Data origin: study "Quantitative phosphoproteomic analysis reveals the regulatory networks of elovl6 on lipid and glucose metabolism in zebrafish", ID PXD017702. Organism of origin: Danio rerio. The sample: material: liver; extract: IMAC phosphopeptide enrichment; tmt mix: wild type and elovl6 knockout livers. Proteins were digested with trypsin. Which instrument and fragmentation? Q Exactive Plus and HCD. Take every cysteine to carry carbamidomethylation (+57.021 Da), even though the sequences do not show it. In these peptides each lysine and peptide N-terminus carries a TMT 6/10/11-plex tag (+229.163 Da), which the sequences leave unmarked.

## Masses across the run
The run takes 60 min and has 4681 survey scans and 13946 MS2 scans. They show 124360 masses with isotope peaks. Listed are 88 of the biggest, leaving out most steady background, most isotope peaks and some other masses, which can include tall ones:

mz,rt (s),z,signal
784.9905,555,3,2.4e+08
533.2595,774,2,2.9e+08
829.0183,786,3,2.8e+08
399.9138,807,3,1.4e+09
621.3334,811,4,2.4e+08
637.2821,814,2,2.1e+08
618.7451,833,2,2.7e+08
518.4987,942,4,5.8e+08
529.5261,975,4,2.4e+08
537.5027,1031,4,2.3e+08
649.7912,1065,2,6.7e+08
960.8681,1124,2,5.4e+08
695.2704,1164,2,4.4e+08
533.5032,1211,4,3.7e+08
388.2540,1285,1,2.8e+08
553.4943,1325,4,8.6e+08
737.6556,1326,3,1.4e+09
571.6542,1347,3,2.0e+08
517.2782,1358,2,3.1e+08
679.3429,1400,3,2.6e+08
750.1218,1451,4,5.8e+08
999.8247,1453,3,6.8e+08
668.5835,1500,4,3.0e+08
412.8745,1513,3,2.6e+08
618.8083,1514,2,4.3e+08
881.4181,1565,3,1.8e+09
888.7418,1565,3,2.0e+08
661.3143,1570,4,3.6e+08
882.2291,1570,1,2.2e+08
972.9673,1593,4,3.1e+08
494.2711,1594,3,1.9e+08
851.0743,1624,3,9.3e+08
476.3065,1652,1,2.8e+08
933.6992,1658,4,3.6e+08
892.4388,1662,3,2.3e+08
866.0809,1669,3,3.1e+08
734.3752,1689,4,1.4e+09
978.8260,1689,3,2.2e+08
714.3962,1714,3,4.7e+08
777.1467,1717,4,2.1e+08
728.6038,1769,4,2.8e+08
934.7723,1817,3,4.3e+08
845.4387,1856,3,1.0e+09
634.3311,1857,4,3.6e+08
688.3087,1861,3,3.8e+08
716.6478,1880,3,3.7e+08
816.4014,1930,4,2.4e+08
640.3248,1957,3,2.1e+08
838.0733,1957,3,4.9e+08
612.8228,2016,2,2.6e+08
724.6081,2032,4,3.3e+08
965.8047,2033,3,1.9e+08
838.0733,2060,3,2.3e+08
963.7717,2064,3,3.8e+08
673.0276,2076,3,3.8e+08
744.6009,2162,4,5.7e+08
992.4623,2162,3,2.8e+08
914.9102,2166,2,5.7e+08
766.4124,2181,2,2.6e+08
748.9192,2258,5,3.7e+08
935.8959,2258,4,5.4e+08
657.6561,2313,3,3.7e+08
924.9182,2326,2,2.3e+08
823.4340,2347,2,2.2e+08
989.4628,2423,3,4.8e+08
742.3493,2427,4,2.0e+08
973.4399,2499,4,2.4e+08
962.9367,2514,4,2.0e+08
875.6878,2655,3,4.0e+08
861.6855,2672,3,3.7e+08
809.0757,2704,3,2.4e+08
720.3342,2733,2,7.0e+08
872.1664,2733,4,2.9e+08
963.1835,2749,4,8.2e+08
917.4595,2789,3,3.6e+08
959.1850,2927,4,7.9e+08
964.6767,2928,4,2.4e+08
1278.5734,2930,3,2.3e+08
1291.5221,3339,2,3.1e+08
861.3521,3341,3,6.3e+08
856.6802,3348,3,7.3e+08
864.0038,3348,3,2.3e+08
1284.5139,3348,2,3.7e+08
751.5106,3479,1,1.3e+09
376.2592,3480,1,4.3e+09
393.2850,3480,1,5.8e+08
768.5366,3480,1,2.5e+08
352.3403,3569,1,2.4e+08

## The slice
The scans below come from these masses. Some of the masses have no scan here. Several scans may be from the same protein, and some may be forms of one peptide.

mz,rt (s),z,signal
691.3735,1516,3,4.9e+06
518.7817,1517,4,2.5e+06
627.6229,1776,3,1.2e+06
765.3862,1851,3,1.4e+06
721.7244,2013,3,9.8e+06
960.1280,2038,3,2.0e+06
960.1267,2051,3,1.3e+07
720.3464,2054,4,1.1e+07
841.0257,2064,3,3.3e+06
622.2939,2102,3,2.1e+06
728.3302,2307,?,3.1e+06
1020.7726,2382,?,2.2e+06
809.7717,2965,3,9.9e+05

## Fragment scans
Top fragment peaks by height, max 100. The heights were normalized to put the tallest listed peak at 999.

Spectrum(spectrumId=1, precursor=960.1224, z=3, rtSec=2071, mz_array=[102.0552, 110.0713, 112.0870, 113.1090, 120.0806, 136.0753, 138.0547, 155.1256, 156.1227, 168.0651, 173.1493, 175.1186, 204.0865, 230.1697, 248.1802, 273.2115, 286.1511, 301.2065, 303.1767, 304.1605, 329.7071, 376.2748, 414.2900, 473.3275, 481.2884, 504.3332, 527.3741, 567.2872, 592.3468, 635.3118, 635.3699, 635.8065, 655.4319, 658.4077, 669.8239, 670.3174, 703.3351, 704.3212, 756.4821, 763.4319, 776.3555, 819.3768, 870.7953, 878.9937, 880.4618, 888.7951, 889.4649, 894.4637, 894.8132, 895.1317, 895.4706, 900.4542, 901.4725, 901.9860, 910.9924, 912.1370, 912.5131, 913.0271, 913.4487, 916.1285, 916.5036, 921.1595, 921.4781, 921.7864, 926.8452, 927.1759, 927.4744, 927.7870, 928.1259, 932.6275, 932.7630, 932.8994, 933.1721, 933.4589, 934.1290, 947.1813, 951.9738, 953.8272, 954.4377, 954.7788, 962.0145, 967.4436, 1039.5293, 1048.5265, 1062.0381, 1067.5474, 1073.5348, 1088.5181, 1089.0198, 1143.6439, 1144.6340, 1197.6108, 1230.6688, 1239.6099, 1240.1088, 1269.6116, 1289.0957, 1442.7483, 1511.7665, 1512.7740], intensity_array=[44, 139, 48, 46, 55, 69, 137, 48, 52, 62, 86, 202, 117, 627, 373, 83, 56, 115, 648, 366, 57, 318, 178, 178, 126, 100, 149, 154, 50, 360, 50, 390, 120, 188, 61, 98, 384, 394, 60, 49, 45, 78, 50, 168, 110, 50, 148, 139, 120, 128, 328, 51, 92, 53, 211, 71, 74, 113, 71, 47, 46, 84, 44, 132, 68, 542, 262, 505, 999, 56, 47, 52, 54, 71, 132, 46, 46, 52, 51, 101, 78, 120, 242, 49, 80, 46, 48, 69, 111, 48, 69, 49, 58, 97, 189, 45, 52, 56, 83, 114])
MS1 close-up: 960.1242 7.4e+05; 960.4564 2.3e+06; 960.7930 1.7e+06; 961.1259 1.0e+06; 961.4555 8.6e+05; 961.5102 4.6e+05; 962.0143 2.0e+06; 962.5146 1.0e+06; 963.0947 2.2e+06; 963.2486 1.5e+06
What it could be:
#1 ALIQTCLNSPDS[Phospho]PPRTDPSTDQR (confidence 0.99)
Ions assigned: 175.12 -> y1; 303.18 -> y2; 703.34 -> y6; 1269.61 -> y11; 635.31 -> y11++; 301.21 -> b1; 414.29 -> b2; 527.37 -> b3; 655.43 -> b4; 756.48 -> b5; 916.50 -> b6; 1143.64 -> b8; 1230.67 -> b9; 1442.75 -> b11; 1088.52 -> b17++; 286.15 -> y2-NH3; 669.82 -> y12-H3PO4++; 819.38 -> y15-H3PO4++; 1511.77 -> b12-H3PO4; 1039.53 -> b17-H3PO4++; 1239.61 -> b21-H3PO4++; 273.21 -> a1; 567.29 -> PPRTD internal; 112.09 -> imm. R-NH3; 230.17 -> whole tag; 1089.02 -> b17++ isotope; 1240.11 -> b21-H3PO4++ isotope; 1512.77 -> b12-H3PO4 isotope

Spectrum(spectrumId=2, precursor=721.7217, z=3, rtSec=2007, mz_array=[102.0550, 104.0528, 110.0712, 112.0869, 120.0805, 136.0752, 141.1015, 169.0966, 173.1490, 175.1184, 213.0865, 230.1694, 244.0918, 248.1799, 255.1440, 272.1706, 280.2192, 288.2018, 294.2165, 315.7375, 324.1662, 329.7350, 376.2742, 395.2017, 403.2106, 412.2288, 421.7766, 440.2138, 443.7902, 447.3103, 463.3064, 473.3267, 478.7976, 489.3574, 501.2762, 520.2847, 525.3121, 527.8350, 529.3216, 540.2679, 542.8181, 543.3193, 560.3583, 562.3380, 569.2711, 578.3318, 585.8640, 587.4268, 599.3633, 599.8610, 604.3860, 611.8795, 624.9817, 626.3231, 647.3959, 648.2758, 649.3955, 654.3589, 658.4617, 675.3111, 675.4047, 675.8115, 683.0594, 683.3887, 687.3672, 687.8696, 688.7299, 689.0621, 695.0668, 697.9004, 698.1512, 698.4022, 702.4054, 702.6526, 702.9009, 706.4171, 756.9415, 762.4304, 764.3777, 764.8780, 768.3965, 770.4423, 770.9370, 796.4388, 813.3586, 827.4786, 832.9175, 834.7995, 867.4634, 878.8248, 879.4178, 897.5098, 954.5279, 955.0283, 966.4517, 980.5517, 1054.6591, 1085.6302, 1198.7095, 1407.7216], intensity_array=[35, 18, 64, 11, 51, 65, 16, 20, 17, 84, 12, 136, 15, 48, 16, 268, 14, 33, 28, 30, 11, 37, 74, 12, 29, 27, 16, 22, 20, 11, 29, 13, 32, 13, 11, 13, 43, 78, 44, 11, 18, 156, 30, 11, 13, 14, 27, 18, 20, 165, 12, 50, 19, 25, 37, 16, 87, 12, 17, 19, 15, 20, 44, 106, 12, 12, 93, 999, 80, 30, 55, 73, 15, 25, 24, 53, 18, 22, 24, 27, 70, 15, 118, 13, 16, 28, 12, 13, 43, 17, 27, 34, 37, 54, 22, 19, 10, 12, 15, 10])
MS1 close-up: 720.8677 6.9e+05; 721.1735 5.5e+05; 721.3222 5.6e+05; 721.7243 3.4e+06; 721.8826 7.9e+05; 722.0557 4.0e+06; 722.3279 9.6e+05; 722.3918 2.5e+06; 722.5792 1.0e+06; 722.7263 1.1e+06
What it could be:
#1 KAPSNELVNEIAS[Phospho]PR (confidence 0.99)
Ions assigned: 175.12 -> y1; 272.17 -> y2; 587.43 -> b1; 294.22 -> b1++; 658.46 -> b2; 329.74 -> b2++; 421.78 -> b4++; 478.80 -> b5++; 1085.63 -> b6; 543.32 -> b6++; 1198.71 -> b7; 599.86 -> b7++; 649.40 -> b8++; 706.42 -> b9++; 770.94 -> b10++; 827.48 -> b11++; 255.14 -> y2-NH3; 412.23 -> y4-H3PO4; 525.31 -> y5-H3PO4; 654.36 -> y6-H3PO4; 768.40 -> y7-H3PO4; 867.46 -> y8-H3PO4; 980.55 -> y9-H3PO4; 1407.72 -> y13-H3PO4; 697.90 -> b9-NH3++; 762.43 -> b10-NH3++; 897.51 -> b13-H3PO4++; 689.06 -> parent-H3PO4+++; 141.10 -> AP-CO internal; 169.10 -> AP internal; 244.09 -> NE internal; 102.06 -> imm. E; 112.09 -> imm. R-NH3; 230.17 -> whole tag

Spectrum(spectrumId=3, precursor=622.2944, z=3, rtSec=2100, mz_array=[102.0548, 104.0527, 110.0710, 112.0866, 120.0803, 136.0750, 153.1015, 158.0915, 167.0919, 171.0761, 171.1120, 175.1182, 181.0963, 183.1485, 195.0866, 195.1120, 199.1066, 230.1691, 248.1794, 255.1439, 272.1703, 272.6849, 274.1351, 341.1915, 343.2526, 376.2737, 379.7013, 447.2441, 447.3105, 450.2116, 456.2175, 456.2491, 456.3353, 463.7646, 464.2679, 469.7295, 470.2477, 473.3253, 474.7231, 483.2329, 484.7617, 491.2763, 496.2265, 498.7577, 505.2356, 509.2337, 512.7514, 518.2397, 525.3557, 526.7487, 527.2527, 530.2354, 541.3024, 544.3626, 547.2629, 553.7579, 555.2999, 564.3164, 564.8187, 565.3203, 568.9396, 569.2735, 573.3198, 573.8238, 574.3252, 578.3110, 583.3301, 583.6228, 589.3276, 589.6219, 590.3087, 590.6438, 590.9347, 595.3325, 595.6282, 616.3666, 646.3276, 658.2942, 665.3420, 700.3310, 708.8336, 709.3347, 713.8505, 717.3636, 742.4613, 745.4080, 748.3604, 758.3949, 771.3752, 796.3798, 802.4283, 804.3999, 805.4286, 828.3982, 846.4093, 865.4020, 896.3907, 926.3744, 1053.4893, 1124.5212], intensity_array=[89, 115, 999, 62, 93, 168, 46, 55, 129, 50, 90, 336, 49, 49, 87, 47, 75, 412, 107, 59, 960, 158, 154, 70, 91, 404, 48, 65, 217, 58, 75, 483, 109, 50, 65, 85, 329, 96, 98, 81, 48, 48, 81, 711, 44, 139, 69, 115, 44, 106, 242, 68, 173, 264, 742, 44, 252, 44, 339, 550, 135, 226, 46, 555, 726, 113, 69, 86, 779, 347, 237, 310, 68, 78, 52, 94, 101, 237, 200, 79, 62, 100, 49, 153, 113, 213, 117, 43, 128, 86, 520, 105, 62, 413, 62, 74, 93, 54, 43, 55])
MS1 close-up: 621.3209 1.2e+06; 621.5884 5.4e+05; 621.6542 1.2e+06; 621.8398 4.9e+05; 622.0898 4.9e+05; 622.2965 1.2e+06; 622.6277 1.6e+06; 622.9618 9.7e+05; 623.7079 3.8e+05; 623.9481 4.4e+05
What it could be:
#1 LLCEGHGLMADS[Phospho]PR (confidence 0.99)
Ions assigned: 175.12 -> y1; 272.17 -> y2; 926.37 -> y8; 343.25 -> b1; 456.34 -> b2; 616.37 -> b3; 745.41 -> b4; 802.43 -> b5; 470.25 -> b6++; 498.76 -> b7++; 555.30 -> b8++; 713.85 -> b11++; 158.09 -> y1-NH3; 255.14 -> y2-NH3; 341.19 -> y3-H3PO4; 456.22 -> y4-H3PO4; 527.25 -> y5-H3PO4; 658.29 -> y6-H3PO4; 771.38 -> y7-H3PO4; 828.40 -> y8-H3PO4; 483.23 -> y9-H3PO4++; 748.36 -> b12-H3PO4++; 102.05 -> imm. E; 104.05 -> imm. M; 110.07 -> imm. H; 112.09 -> imm. R-NH3; 230.17 -> whole tag

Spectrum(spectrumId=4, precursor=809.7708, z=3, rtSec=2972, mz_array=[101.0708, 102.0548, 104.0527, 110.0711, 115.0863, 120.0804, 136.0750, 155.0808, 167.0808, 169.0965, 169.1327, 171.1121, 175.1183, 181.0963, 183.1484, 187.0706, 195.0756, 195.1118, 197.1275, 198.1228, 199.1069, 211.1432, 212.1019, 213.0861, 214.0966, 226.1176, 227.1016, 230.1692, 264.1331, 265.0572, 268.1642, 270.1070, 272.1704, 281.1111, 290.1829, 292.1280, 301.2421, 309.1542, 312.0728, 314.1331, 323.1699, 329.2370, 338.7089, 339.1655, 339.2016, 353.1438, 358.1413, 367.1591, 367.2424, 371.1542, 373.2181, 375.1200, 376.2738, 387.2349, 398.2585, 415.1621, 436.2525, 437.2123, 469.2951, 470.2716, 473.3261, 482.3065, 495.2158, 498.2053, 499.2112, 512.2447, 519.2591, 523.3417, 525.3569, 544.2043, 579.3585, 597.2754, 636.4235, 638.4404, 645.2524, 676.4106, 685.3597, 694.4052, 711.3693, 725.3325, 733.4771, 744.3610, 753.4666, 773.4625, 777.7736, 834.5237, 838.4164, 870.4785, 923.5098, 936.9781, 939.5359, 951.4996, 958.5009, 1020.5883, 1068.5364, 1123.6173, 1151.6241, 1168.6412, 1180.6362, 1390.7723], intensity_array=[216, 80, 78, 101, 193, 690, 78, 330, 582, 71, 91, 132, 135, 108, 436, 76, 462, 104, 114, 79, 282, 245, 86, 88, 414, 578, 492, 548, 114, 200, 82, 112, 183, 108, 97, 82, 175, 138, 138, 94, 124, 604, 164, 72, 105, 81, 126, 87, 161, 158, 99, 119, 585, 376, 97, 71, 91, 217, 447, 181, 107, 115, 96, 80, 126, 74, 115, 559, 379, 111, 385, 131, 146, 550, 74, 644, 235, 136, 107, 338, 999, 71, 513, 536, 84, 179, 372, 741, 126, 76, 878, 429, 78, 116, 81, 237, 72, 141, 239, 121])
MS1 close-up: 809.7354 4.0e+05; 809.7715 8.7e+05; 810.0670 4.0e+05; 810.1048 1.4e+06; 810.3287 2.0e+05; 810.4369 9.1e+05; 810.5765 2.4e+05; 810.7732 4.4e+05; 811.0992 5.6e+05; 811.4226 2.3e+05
What it could be:
#1 VPVIN[Deamidated]GPTDGPLPS[Phospho]PPPPLPR (confidence 0.90)
Ions assigned: 175.12 -> y1; 272.17 -> y2; 482.31 -> y4; 579.36 -> y5; 290.18 -> y5++; 676.41 -> y6; 338.71 -> y6++; 773.46 -> y7; 387.23 -> y7++; 519.26 -> y9++; 329.24 -> b1; 525.36 -> b3; 638.44 -> b4; 753.47 -> b5; 1123.62 -> b9; 1180.64 -> b10; 1390.77 -> b12; 367.24 -> y3-H2O; 939.54 -> y9-H3PO4; 470.27 -> y9-H3PO4++; 301.24 -> a1; 268.16 -> GPL internal; 270.11 -> N[Deamidated]GP internal; 314.13 -> PTD internal; 371.15 -> N[Deamidated]GPT internal; 230.17 -> whole tag

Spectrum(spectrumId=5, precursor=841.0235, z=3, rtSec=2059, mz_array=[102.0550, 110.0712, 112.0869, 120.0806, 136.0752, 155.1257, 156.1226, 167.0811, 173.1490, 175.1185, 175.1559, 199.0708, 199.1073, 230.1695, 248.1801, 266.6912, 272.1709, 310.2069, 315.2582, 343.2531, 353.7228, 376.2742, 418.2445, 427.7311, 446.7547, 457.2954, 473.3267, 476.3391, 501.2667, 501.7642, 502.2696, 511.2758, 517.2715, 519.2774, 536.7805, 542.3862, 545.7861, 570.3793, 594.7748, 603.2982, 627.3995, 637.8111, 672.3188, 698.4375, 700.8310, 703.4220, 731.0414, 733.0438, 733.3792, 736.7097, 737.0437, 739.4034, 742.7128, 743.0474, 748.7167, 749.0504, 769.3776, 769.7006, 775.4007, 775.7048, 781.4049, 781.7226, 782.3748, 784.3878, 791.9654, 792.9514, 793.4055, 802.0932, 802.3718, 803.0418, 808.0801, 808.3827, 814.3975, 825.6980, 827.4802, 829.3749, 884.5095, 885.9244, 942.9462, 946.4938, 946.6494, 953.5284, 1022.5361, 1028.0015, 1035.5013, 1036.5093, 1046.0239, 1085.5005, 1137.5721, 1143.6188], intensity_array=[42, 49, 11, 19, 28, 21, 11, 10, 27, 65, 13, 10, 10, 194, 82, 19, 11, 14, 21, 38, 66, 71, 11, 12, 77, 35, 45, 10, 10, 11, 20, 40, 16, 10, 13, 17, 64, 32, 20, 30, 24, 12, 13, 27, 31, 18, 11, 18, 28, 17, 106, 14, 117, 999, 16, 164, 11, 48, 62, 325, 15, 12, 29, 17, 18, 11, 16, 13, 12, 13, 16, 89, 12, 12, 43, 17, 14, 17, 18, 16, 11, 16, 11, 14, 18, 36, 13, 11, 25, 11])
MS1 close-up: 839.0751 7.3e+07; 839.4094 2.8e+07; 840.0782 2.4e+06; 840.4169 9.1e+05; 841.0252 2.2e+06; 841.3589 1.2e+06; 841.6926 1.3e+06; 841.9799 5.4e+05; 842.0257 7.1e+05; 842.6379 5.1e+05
What it could be:
#1 LNIGAEGS[Phospho]S[Phospho]DS[Phospho]EGESSKR (confidence 0.95)
Ions assigned: 175.12 -> y1; 266.69 -> y2++; 310.21 -> y3++; 353.72 -> y4++; 418.24 -> y5++; 446.75 -> y6++; 511.28 -> y7++; 594.77 -> y8++; 343.25 -> b1; 457.30 -> b2; 570.38 -> b3; 627.40 -> b4; 698.44 -> b5; 827.48 -> b6; 884.51 -> b7; 502.27 -> y7-H2O++; 545.79 -> y8-H3PO4++; 603.30 -> y9-H3PO4++; 953.53 -> b8-H3PO4; 315.26 -> a1; 542.39 -> a3; 102.06 -> imm. E; 112.09 -> imm. R-NH3; 230.17 -> whole tag

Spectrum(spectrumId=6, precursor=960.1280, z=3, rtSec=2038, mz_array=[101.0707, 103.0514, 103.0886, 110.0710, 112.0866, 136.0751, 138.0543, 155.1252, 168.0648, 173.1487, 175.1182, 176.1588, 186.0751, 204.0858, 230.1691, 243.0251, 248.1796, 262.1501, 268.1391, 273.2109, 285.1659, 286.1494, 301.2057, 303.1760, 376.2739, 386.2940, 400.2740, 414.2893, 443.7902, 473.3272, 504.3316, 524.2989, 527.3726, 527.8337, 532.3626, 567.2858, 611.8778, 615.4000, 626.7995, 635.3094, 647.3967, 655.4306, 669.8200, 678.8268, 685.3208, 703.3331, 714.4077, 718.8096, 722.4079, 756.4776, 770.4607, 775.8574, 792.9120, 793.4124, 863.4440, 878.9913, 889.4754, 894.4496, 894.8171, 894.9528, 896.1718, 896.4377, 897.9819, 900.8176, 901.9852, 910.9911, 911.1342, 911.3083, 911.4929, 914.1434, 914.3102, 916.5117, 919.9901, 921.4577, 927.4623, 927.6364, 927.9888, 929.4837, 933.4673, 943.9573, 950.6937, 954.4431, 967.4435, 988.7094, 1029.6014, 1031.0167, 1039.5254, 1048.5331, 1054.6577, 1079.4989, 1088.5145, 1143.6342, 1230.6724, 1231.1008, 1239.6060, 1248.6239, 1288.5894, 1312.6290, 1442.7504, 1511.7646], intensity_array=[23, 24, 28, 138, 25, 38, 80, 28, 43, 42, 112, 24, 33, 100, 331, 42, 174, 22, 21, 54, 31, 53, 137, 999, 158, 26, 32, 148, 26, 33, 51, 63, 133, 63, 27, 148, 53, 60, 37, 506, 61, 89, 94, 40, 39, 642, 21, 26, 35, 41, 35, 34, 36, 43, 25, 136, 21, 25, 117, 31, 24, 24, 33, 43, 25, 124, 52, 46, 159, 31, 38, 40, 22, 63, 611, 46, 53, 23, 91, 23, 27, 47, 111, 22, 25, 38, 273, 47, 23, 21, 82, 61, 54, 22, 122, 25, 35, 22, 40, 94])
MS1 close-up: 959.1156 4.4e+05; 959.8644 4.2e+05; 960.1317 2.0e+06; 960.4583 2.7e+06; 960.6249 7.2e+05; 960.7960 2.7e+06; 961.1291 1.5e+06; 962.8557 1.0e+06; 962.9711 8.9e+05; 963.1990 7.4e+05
Same precursor as scan 1. The peaks in common include that scan's b8, b9, b11, b17++, y1, y2, y6 and y11++.
What it could be:
#1 ALIQTCLNSPDS[Phospho]PPRTDPSTDQR (confidence 0.99)
Ions assigned: 175.12 -> y1; 303.18 -> y2; 703.33 -> y6; 635.31 -> y11++; 718.81 -> y12++; 301.21 -> b1; 414.29 -> b2; 527.37 -> b3; 655.43 -> b4; 756.48 -> b5; 916.51 -> b6; 1029.60 -> b7; 1143.63 -> b8; 1230.67 -> b9; 1442.75 -> b11; 1088.51 -> b17++; 1288.59 -> b21++; 285.17 -> y2-H2O; 286.15 -> y2-NH3; 685.32 -> y6-H2O; 626.80 -> y11-NH3++; 669.82 -> y12-H3PO4++; 775.86 -> y14-H3PO4++; 1511.76 -> b12-H3PO4; 1039.53 -> b17-H3PO4++; 1079.50 -> b17-H2O++; 1239.61 -> b21-H3PO4++; 273.21 -> a1; 386.29 -> a2; 927.46 -> parent-H3PO4+++; 954.44 -> parent-NH3+++; 567.29 -> PPRTD internal; 101.07 -> imm. Q; 112.09 -> imm. R-NH3; 230.17 -> whole tag

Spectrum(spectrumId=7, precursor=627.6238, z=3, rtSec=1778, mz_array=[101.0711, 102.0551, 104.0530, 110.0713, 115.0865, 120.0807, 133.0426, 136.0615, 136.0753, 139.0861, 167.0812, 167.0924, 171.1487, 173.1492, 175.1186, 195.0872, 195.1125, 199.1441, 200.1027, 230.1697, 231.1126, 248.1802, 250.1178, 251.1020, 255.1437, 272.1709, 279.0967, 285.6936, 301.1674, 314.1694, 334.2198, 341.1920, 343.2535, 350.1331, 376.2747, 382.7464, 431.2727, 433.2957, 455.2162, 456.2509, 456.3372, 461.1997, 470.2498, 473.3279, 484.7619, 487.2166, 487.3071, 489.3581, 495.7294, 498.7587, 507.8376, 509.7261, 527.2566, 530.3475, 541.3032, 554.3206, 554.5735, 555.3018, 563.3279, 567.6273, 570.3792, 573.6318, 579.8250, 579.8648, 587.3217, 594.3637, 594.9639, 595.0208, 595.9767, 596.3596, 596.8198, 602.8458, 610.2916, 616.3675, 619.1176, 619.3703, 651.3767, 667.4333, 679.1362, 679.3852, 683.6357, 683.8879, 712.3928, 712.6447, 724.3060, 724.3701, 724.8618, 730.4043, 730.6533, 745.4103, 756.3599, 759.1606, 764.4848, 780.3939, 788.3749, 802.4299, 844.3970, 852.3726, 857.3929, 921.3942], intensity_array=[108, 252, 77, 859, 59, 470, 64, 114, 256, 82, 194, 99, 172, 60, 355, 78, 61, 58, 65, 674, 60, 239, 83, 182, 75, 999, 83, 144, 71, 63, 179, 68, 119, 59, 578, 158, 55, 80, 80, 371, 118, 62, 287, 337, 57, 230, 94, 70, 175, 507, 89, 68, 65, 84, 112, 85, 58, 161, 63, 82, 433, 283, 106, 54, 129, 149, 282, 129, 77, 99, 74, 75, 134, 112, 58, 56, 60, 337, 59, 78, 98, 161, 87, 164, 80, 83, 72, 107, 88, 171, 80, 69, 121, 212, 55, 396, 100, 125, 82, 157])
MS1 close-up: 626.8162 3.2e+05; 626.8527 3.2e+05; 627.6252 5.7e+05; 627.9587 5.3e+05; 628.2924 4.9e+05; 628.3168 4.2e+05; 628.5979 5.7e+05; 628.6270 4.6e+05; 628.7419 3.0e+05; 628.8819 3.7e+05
Relative to scan 3, this peptide measures about 15.99 Da heavier. Shared peaks include scan 3's b3, b4, b5, b6++, b7++, b8++, y1 and y2.
What it could be:
#1 LLCEGHGLM[Oxidation]ADS[Phospho]PR (confidence 0.99)
Ions assigned: 175.12 -> y1; 272.17 -> y2; 343.25 -> b1; 456.34 -> b2; 616.37 -> b3; 745.41 -> b4; 802.43 -> b5; 470.25 -> b6++; 498.76 -> b7++; 555.30 -> b8++; 255.14 -> y2-NH3; 341.19 -> y3-H3PO4; 527.26 -> y5-H3PO4; 844.40 -> y8-H3PO4; 756.36 -> b12-H3PO4++; 594.96 -> parent-H3PO4+++; 102.06 -> imm. E; 104.05 -> imm. M; 110.07 -> imm. H; 133.04 -> imm. C(cam); 230.17 -> whole tag

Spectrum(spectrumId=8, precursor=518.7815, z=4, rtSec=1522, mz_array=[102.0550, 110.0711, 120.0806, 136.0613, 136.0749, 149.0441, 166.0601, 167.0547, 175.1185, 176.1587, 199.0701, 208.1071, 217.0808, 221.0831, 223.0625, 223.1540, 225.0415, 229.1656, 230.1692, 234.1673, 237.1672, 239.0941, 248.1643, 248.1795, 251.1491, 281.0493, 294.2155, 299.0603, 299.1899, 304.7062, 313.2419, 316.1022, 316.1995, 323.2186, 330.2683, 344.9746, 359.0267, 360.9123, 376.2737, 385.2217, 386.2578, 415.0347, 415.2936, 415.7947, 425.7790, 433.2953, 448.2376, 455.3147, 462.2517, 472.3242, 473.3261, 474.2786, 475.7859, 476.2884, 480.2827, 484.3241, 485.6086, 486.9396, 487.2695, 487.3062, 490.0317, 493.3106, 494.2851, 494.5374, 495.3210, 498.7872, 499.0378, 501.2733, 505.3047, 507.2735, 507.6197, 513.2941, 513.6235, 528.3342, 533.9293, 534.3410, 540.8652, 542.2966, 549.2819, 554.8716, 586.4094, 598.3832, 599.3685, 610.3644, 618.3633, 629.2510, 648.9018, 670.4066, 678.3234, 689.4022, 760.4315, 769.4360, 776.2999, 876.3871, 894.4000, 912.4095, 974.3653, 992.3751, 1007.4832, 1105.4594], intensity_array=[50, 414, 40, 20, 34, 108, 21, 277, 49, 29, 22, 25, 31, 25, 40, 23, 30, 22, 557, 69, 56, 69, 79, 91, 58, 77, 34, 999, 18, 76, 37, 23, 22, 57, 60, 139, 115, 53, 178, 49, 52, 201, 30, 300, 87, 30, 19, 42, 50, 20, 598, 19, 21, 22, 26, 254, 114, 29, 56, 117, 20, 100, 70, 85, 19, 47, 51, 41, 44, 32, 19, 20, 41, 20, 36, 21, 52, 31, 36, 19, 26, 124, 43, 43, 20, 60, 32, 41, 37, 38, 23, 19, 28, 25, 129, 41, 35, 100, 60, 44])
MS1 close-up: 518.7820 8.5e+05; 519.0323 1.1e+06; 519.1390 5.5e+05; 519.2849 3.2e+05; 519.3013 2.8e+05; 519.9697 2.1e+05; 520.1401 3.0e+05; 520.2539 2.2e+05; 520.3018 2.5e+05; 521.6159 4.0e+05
What it could be:
#1 S[Phospho]YSETDLHKPK (confidence 0.95)
Ions assigned: 376.27 -> y1; 473.33 -> y2; 237.17 -> y2++; 415.79 -> y3++; 484.32 -> y4++; 323.22 -> y4+++; 540.87 -> y5++; 360.91 -> y5+++; 598.38 -> y6++; 648.90 -> y7++; 776.30 -> b4; 992.38 -> b6; 1105.46 -> b7; 533.93 -> b9+++; 455.31 -> y2-H2O; 462.25 -> b2-H3PO4; 549.28 -> b3-H3PO4; 629.25 -> b3-H2O; 678.32 -> b4-H3PO4; 894.40 -> b6-H3PO4; 974.37 -> b6-H2O; 1007.48 -> b7-H3PO4; 494.29 -> parent-H3PO4++++; 102.06 -> imm. E; 110.07 -> imm. H; 136.07 -> imm. Y; 230.17 -> whole tag; 494.54 -> parent-H3PO4++++ isotope

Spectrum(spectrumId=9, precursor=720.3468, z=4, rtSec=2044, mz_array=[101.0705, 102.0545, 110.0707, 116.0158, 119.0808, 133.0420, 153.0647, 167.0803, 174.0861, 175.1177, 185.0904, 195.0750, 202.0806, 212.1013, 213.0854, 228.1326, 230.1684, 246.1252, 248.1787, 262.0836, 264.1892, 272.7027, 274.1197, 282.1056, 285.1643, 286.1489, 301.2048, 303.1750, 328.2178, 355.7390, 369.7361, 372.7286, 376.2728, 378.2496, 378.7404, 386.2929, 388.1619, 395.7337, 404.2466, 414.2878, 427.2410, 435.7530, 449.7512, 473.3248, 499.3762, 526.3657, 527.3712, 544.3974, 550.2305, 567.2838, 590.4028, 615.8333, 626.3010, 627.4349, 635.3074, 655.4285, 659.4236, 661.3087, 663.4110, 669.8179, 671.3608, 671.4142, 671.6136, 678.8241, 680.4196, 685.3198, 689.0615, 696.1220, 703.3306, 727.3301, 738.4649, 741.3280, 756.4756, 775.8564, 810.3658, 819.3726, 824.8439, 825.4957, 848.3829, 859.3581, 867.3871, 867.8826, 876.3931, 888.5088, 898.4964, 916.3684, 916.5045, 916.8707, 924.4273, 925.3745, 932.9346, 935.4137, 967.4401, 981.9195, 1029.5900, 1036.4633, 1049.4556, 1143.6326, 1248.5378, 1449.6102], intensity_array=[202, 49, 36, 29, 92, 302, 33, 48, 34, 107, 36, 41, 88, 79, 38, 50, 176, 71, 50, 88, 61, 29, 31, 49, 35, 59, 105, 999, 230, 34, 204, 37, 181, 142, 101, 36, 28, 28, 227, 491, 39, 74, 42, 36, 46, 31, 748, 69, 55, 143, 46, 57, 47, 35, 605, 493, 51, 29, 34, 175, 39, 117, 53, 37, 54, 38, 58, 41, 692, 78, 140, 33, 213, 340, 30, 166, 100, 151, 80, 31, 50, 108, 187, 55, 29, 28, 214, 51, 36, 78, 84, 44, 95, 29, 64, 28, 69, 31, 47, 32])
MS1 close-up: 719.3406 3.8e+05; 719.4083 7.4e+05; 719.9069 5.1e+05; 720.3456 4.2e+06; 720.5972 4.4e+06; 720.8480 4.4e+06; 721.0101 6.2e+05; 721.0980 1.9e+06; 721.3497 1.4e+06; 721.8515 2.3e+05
The same neutral mass as scan 6, in a different charge state and at about the same time. Shared peaks include scan 6's b5, b6, b7, b8, y1, y2, y6 and y11++.
What it could be:
#1 ALIQTCLNSPDS[Phospho]PPRTDPSTDQR (confidence 0.98)
Ions assigned: 175.12 -> y1; 303.18 -> y2; 703.33 -> y6; 635.31 -> y11++; 824.84 -> y14++; 550.23 -> y14+++; 925.37 -> y16++; 981.92 -> y17++; 301.20 -> b1; 414.29 -> b2; 527.37 -> b3; 655.43 -> b4; 756.48 -> b5; 916.50 -> b6; 1029.59 -> b7; 1143.63 -> b8; 285.16 -> y2-H2O; 286.15 -> y2-NH3; 685.32 -> y6-H2O; 626.30 -> y11-H2O++; 669.82 -> y12-H3PO4++; 727.33 -> y13-H3PO4++; 775.86 -> y14-H3PO4++; 819.37 -> y15-H3PO4++; 859.36 -> y15-H2O++; 876.39 -> y16-H3PO4++; 916.37 -> y16-H2O++; 916.87 -> y16-NH3++; 932.93 -> y17-H3PO4++; 738.46 -> b5-H2O; 898.50 -> b6-H2O; 386.29 -> a2; 499.38 -> a3; 627.43 -> a4; 888.51 -> a6; 167.08 -> SP-H2O internal; 174.09 -> NS-CO internal; 185.09 -> SP internal; 202.08 -> NS internal; 213.09 -> PD internal; 228.13 -> LN internal; 246.13 -> CL-CO internal; 262.08 -> TC internal; 274.12 -> CL internal; 388.16 -> CLN internal; 567.28 -> PPRTD internal; 101.07 -> imm. Q; 133.04 -> imm. C(cam); 230.17 -> whole tag

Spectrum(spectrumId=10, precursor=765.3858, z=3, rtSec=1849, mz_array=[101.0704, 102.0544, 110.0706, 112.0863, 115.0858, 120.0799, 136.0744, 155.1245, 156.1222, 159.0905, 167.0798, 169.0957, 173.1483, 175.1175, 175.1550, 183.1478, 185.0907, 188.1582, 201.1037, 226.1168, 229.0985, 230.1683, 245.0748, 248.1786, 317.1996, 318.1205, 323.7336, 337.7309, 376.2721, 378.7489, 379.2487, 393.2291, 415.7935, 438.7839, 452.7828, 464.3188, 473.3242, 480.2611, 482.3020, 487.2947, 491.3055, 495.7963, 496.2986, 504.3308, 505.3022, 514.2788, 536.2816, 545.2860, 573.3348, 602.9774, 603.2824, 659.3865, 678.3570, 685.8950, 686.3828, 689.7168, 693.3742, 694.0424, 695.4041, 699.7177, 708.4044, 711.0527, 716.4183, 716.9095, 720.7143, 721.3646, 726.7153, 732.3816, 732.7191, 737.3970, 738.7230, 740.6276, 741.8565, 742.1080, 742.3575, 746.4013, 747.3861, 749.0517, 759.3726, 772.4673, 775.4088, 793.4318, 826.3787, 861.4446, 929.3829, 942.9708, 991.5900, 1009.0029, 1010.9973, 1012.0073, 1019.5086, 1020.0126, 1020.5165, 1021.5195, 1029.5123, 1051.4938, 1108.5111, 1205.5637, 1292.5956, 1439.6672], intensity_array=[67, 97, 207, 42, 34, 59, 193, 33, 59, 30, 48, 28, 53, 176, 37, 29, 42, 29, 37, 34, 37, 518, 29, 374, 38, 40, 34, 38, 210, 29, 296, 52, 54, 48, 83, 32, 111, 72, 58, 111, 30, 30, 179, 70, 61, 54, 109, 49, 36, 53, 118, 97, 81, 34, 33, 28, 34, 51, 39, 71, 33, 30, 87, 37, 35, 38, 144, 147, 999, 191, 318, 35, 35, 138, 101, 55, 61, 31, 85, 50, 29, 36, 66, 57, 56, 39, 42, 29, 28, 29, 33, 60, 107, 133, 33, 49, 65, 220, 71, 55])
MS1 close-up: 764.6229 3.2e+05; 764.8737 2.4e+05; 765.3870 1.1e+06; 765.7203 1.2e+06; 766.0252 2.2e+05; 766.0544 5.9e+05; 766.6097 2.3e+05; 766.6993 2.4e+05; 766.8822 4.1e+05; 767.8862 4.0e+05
What it could be:
#1 SKT[Phospho]FSPGPQSQYICR (confidence 0.95)
Ions assigned: 175.12 -> y1; 826.38 -> y6; 1051.49 -> y8; 1108.51 -> y9; 1205.56 -> y10; 603.28 -> y10++; 1292.60 -> y11; 1439.67 -> y12; 317.20 -> b1; 337.73 -> b2++; 545.29 -> b5++; 318.12 -> y2-NH3; 379.25 -> b3-H3PO4++; 452.78 -> b4-H3PO4++; 991.59 -> b5-H3PO4; 496.30 -> b5-H3PO4++; 536.28 -> b5-H2O++; 573.33 -> b7-H3PO4++; 685.90 -> b9-H3PO4++; 793.43 -> b11-H3PO4++; 732.72 -> parent-H3PO4+++; 759.37 -> parent-H2O+++; 101.07 -> imm. Q; 112.09 -> imm. R-NH3; 120.08 -> imm. F; 136.07 -> imm. Y; 230.17 -> whole tag

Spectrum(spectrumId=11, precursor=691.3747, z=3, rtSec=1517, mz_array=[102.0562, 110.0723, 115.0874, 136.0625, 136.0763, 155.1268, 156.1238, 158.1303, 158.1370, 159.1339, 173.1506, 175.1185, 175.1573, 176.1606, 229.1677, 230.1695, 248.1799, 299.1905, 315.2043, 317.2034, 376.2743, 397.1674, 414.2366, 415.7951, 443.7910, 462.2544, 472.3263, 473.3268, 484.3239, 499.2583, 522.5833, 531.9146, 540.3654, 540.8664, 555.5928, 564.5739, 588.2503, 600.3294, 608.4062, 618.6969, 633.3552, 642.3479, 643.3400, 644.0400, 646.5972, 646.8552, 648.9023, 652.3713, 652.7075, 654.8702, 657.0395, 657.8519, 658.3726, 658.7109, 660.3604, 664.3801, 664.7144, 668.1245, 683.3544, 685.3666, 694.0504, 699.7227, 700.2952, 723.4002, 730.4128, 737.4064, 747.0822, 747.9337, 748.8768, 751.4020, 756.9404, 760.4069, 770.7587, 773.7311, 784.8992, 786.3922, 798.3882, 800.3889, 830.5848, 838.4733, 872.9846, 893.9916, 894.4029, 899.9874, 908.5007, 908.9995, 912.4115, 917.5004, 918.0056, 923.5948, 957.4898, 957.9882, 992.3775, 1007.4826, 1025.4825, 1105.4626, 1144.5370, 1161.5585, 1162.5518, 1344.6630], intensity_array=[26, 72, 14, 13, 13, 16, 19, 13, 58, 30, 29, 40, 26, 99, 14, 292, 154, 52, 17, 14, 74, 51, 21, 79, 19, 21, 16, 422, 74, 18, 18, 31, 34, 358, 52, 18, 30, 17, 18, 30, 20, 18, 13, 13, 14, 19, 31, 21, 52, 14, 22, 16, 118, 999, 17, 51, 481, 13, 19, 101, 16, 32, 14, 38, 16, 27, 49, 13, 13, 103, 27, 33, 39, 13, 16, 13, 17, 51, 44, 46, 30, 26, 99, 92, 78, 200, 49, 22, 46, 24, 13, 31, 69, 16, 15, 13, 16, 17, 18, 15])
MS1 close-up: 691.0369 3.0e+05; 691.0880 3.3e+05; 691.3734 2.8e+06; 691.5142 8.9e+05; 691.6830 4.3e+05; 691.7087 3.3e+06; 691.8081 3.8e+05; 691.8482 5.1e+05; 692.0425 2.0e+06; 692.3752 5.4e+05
Same neutral mass as scan 8, in a different charge state and at about the same time. The peaks in common include scan 8's b6, b7, y1, y2, y3++, y4++, y5++ and y7++.
What it could be:
#1 S[Phospho]YSETDLHKPK (confidence 0.95)
Ions assigned: 376.27 -> y1; 473.33 -> y2; 830.58 -> y3; 415.80 -> y3++; 484.32 -> y4++; 540.87 -> y5++; 648.90 -> y7++; 756.94 -> y9++; 838.47 -> y10++; 397.17 -> b1; 992.38 -> b6; 1105.46 -> b7; 800.39 -> b9++; 747.93 -> y9-H2O++; 462.25 -> b2-H3PO4; 894.40 -> b6-H3PO4; 1007.48 -> b7-H3PO4; 1144.54 -> b8-H3PO4; 751.40 -> b9-H3PO4++; 658.71 -> parent-H3PO4+++; 685.37 -> parent-H2O+++; 608.41 -> LHK internal; 102.06 -> imm. E; 110.07 -> imm. H; 136.08 -> imm. Y; 230.17 -> whole tag

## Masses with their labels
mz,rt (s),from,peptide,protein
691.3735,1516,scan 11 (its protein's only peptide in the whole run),S[Phospho]YSETDLHKPK,crybg2 (rests on one peptide)
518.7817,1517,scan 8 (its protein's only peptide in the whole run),S[Phospho]YSETDLHKPK,crybg2 (rests on one peptide)
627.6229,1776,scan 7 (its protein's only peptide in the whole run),LLCEGHGLM[Oxidation]ADS[Phospho]PR,sash1a (rests on one peptide)
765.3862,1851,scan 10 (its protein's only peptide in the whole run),SKT[Phospho]FSPGPQSQYICR,wwc1 (rests on one peptide)
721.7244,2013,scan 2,KAPSNELVNEIAS[Phospho]PR,chd2
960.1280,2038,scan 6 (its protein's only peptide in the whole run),ALIQTCLNSPDS[Phospho]PPRTDPSTDQR,srfa (rests on one peptide)
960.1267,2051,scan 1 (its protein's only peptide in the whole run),ALIQTCLNSPDS[Phospho]PPRTDPSTDQR,srfa (rests on one peptide)
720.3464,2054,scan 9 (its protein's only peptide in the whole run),ALIQTCLNSPDS[Phospho]PPRTDPSTDQR,srfa (rests on one peptide)
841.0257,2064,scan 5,LNIGAEGS[Phospho]S[Phospho]DS[Phospho]EGESSKR,chd2
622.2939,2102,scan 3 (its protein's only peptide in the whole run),LLCEGHGLMADS[Phospho]PR,sash1a (rests on one peptide)
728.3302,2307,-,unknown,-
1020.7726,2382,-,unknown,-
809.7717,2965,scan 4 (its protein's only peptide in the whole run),VPVIN[Deamidated]GPTDGPLPS[Phospho]PPPPLPR,sos2 (rests on one peptide)

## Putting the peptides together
- Scans 2 and 5: 2 peptides of Chromodomain-helicase-DNA-binding protein 2 isoform X1 (chd2, A0A8M9PQC3). These scans cover residues 127-144 and 1356-1370 of its 1817 residues.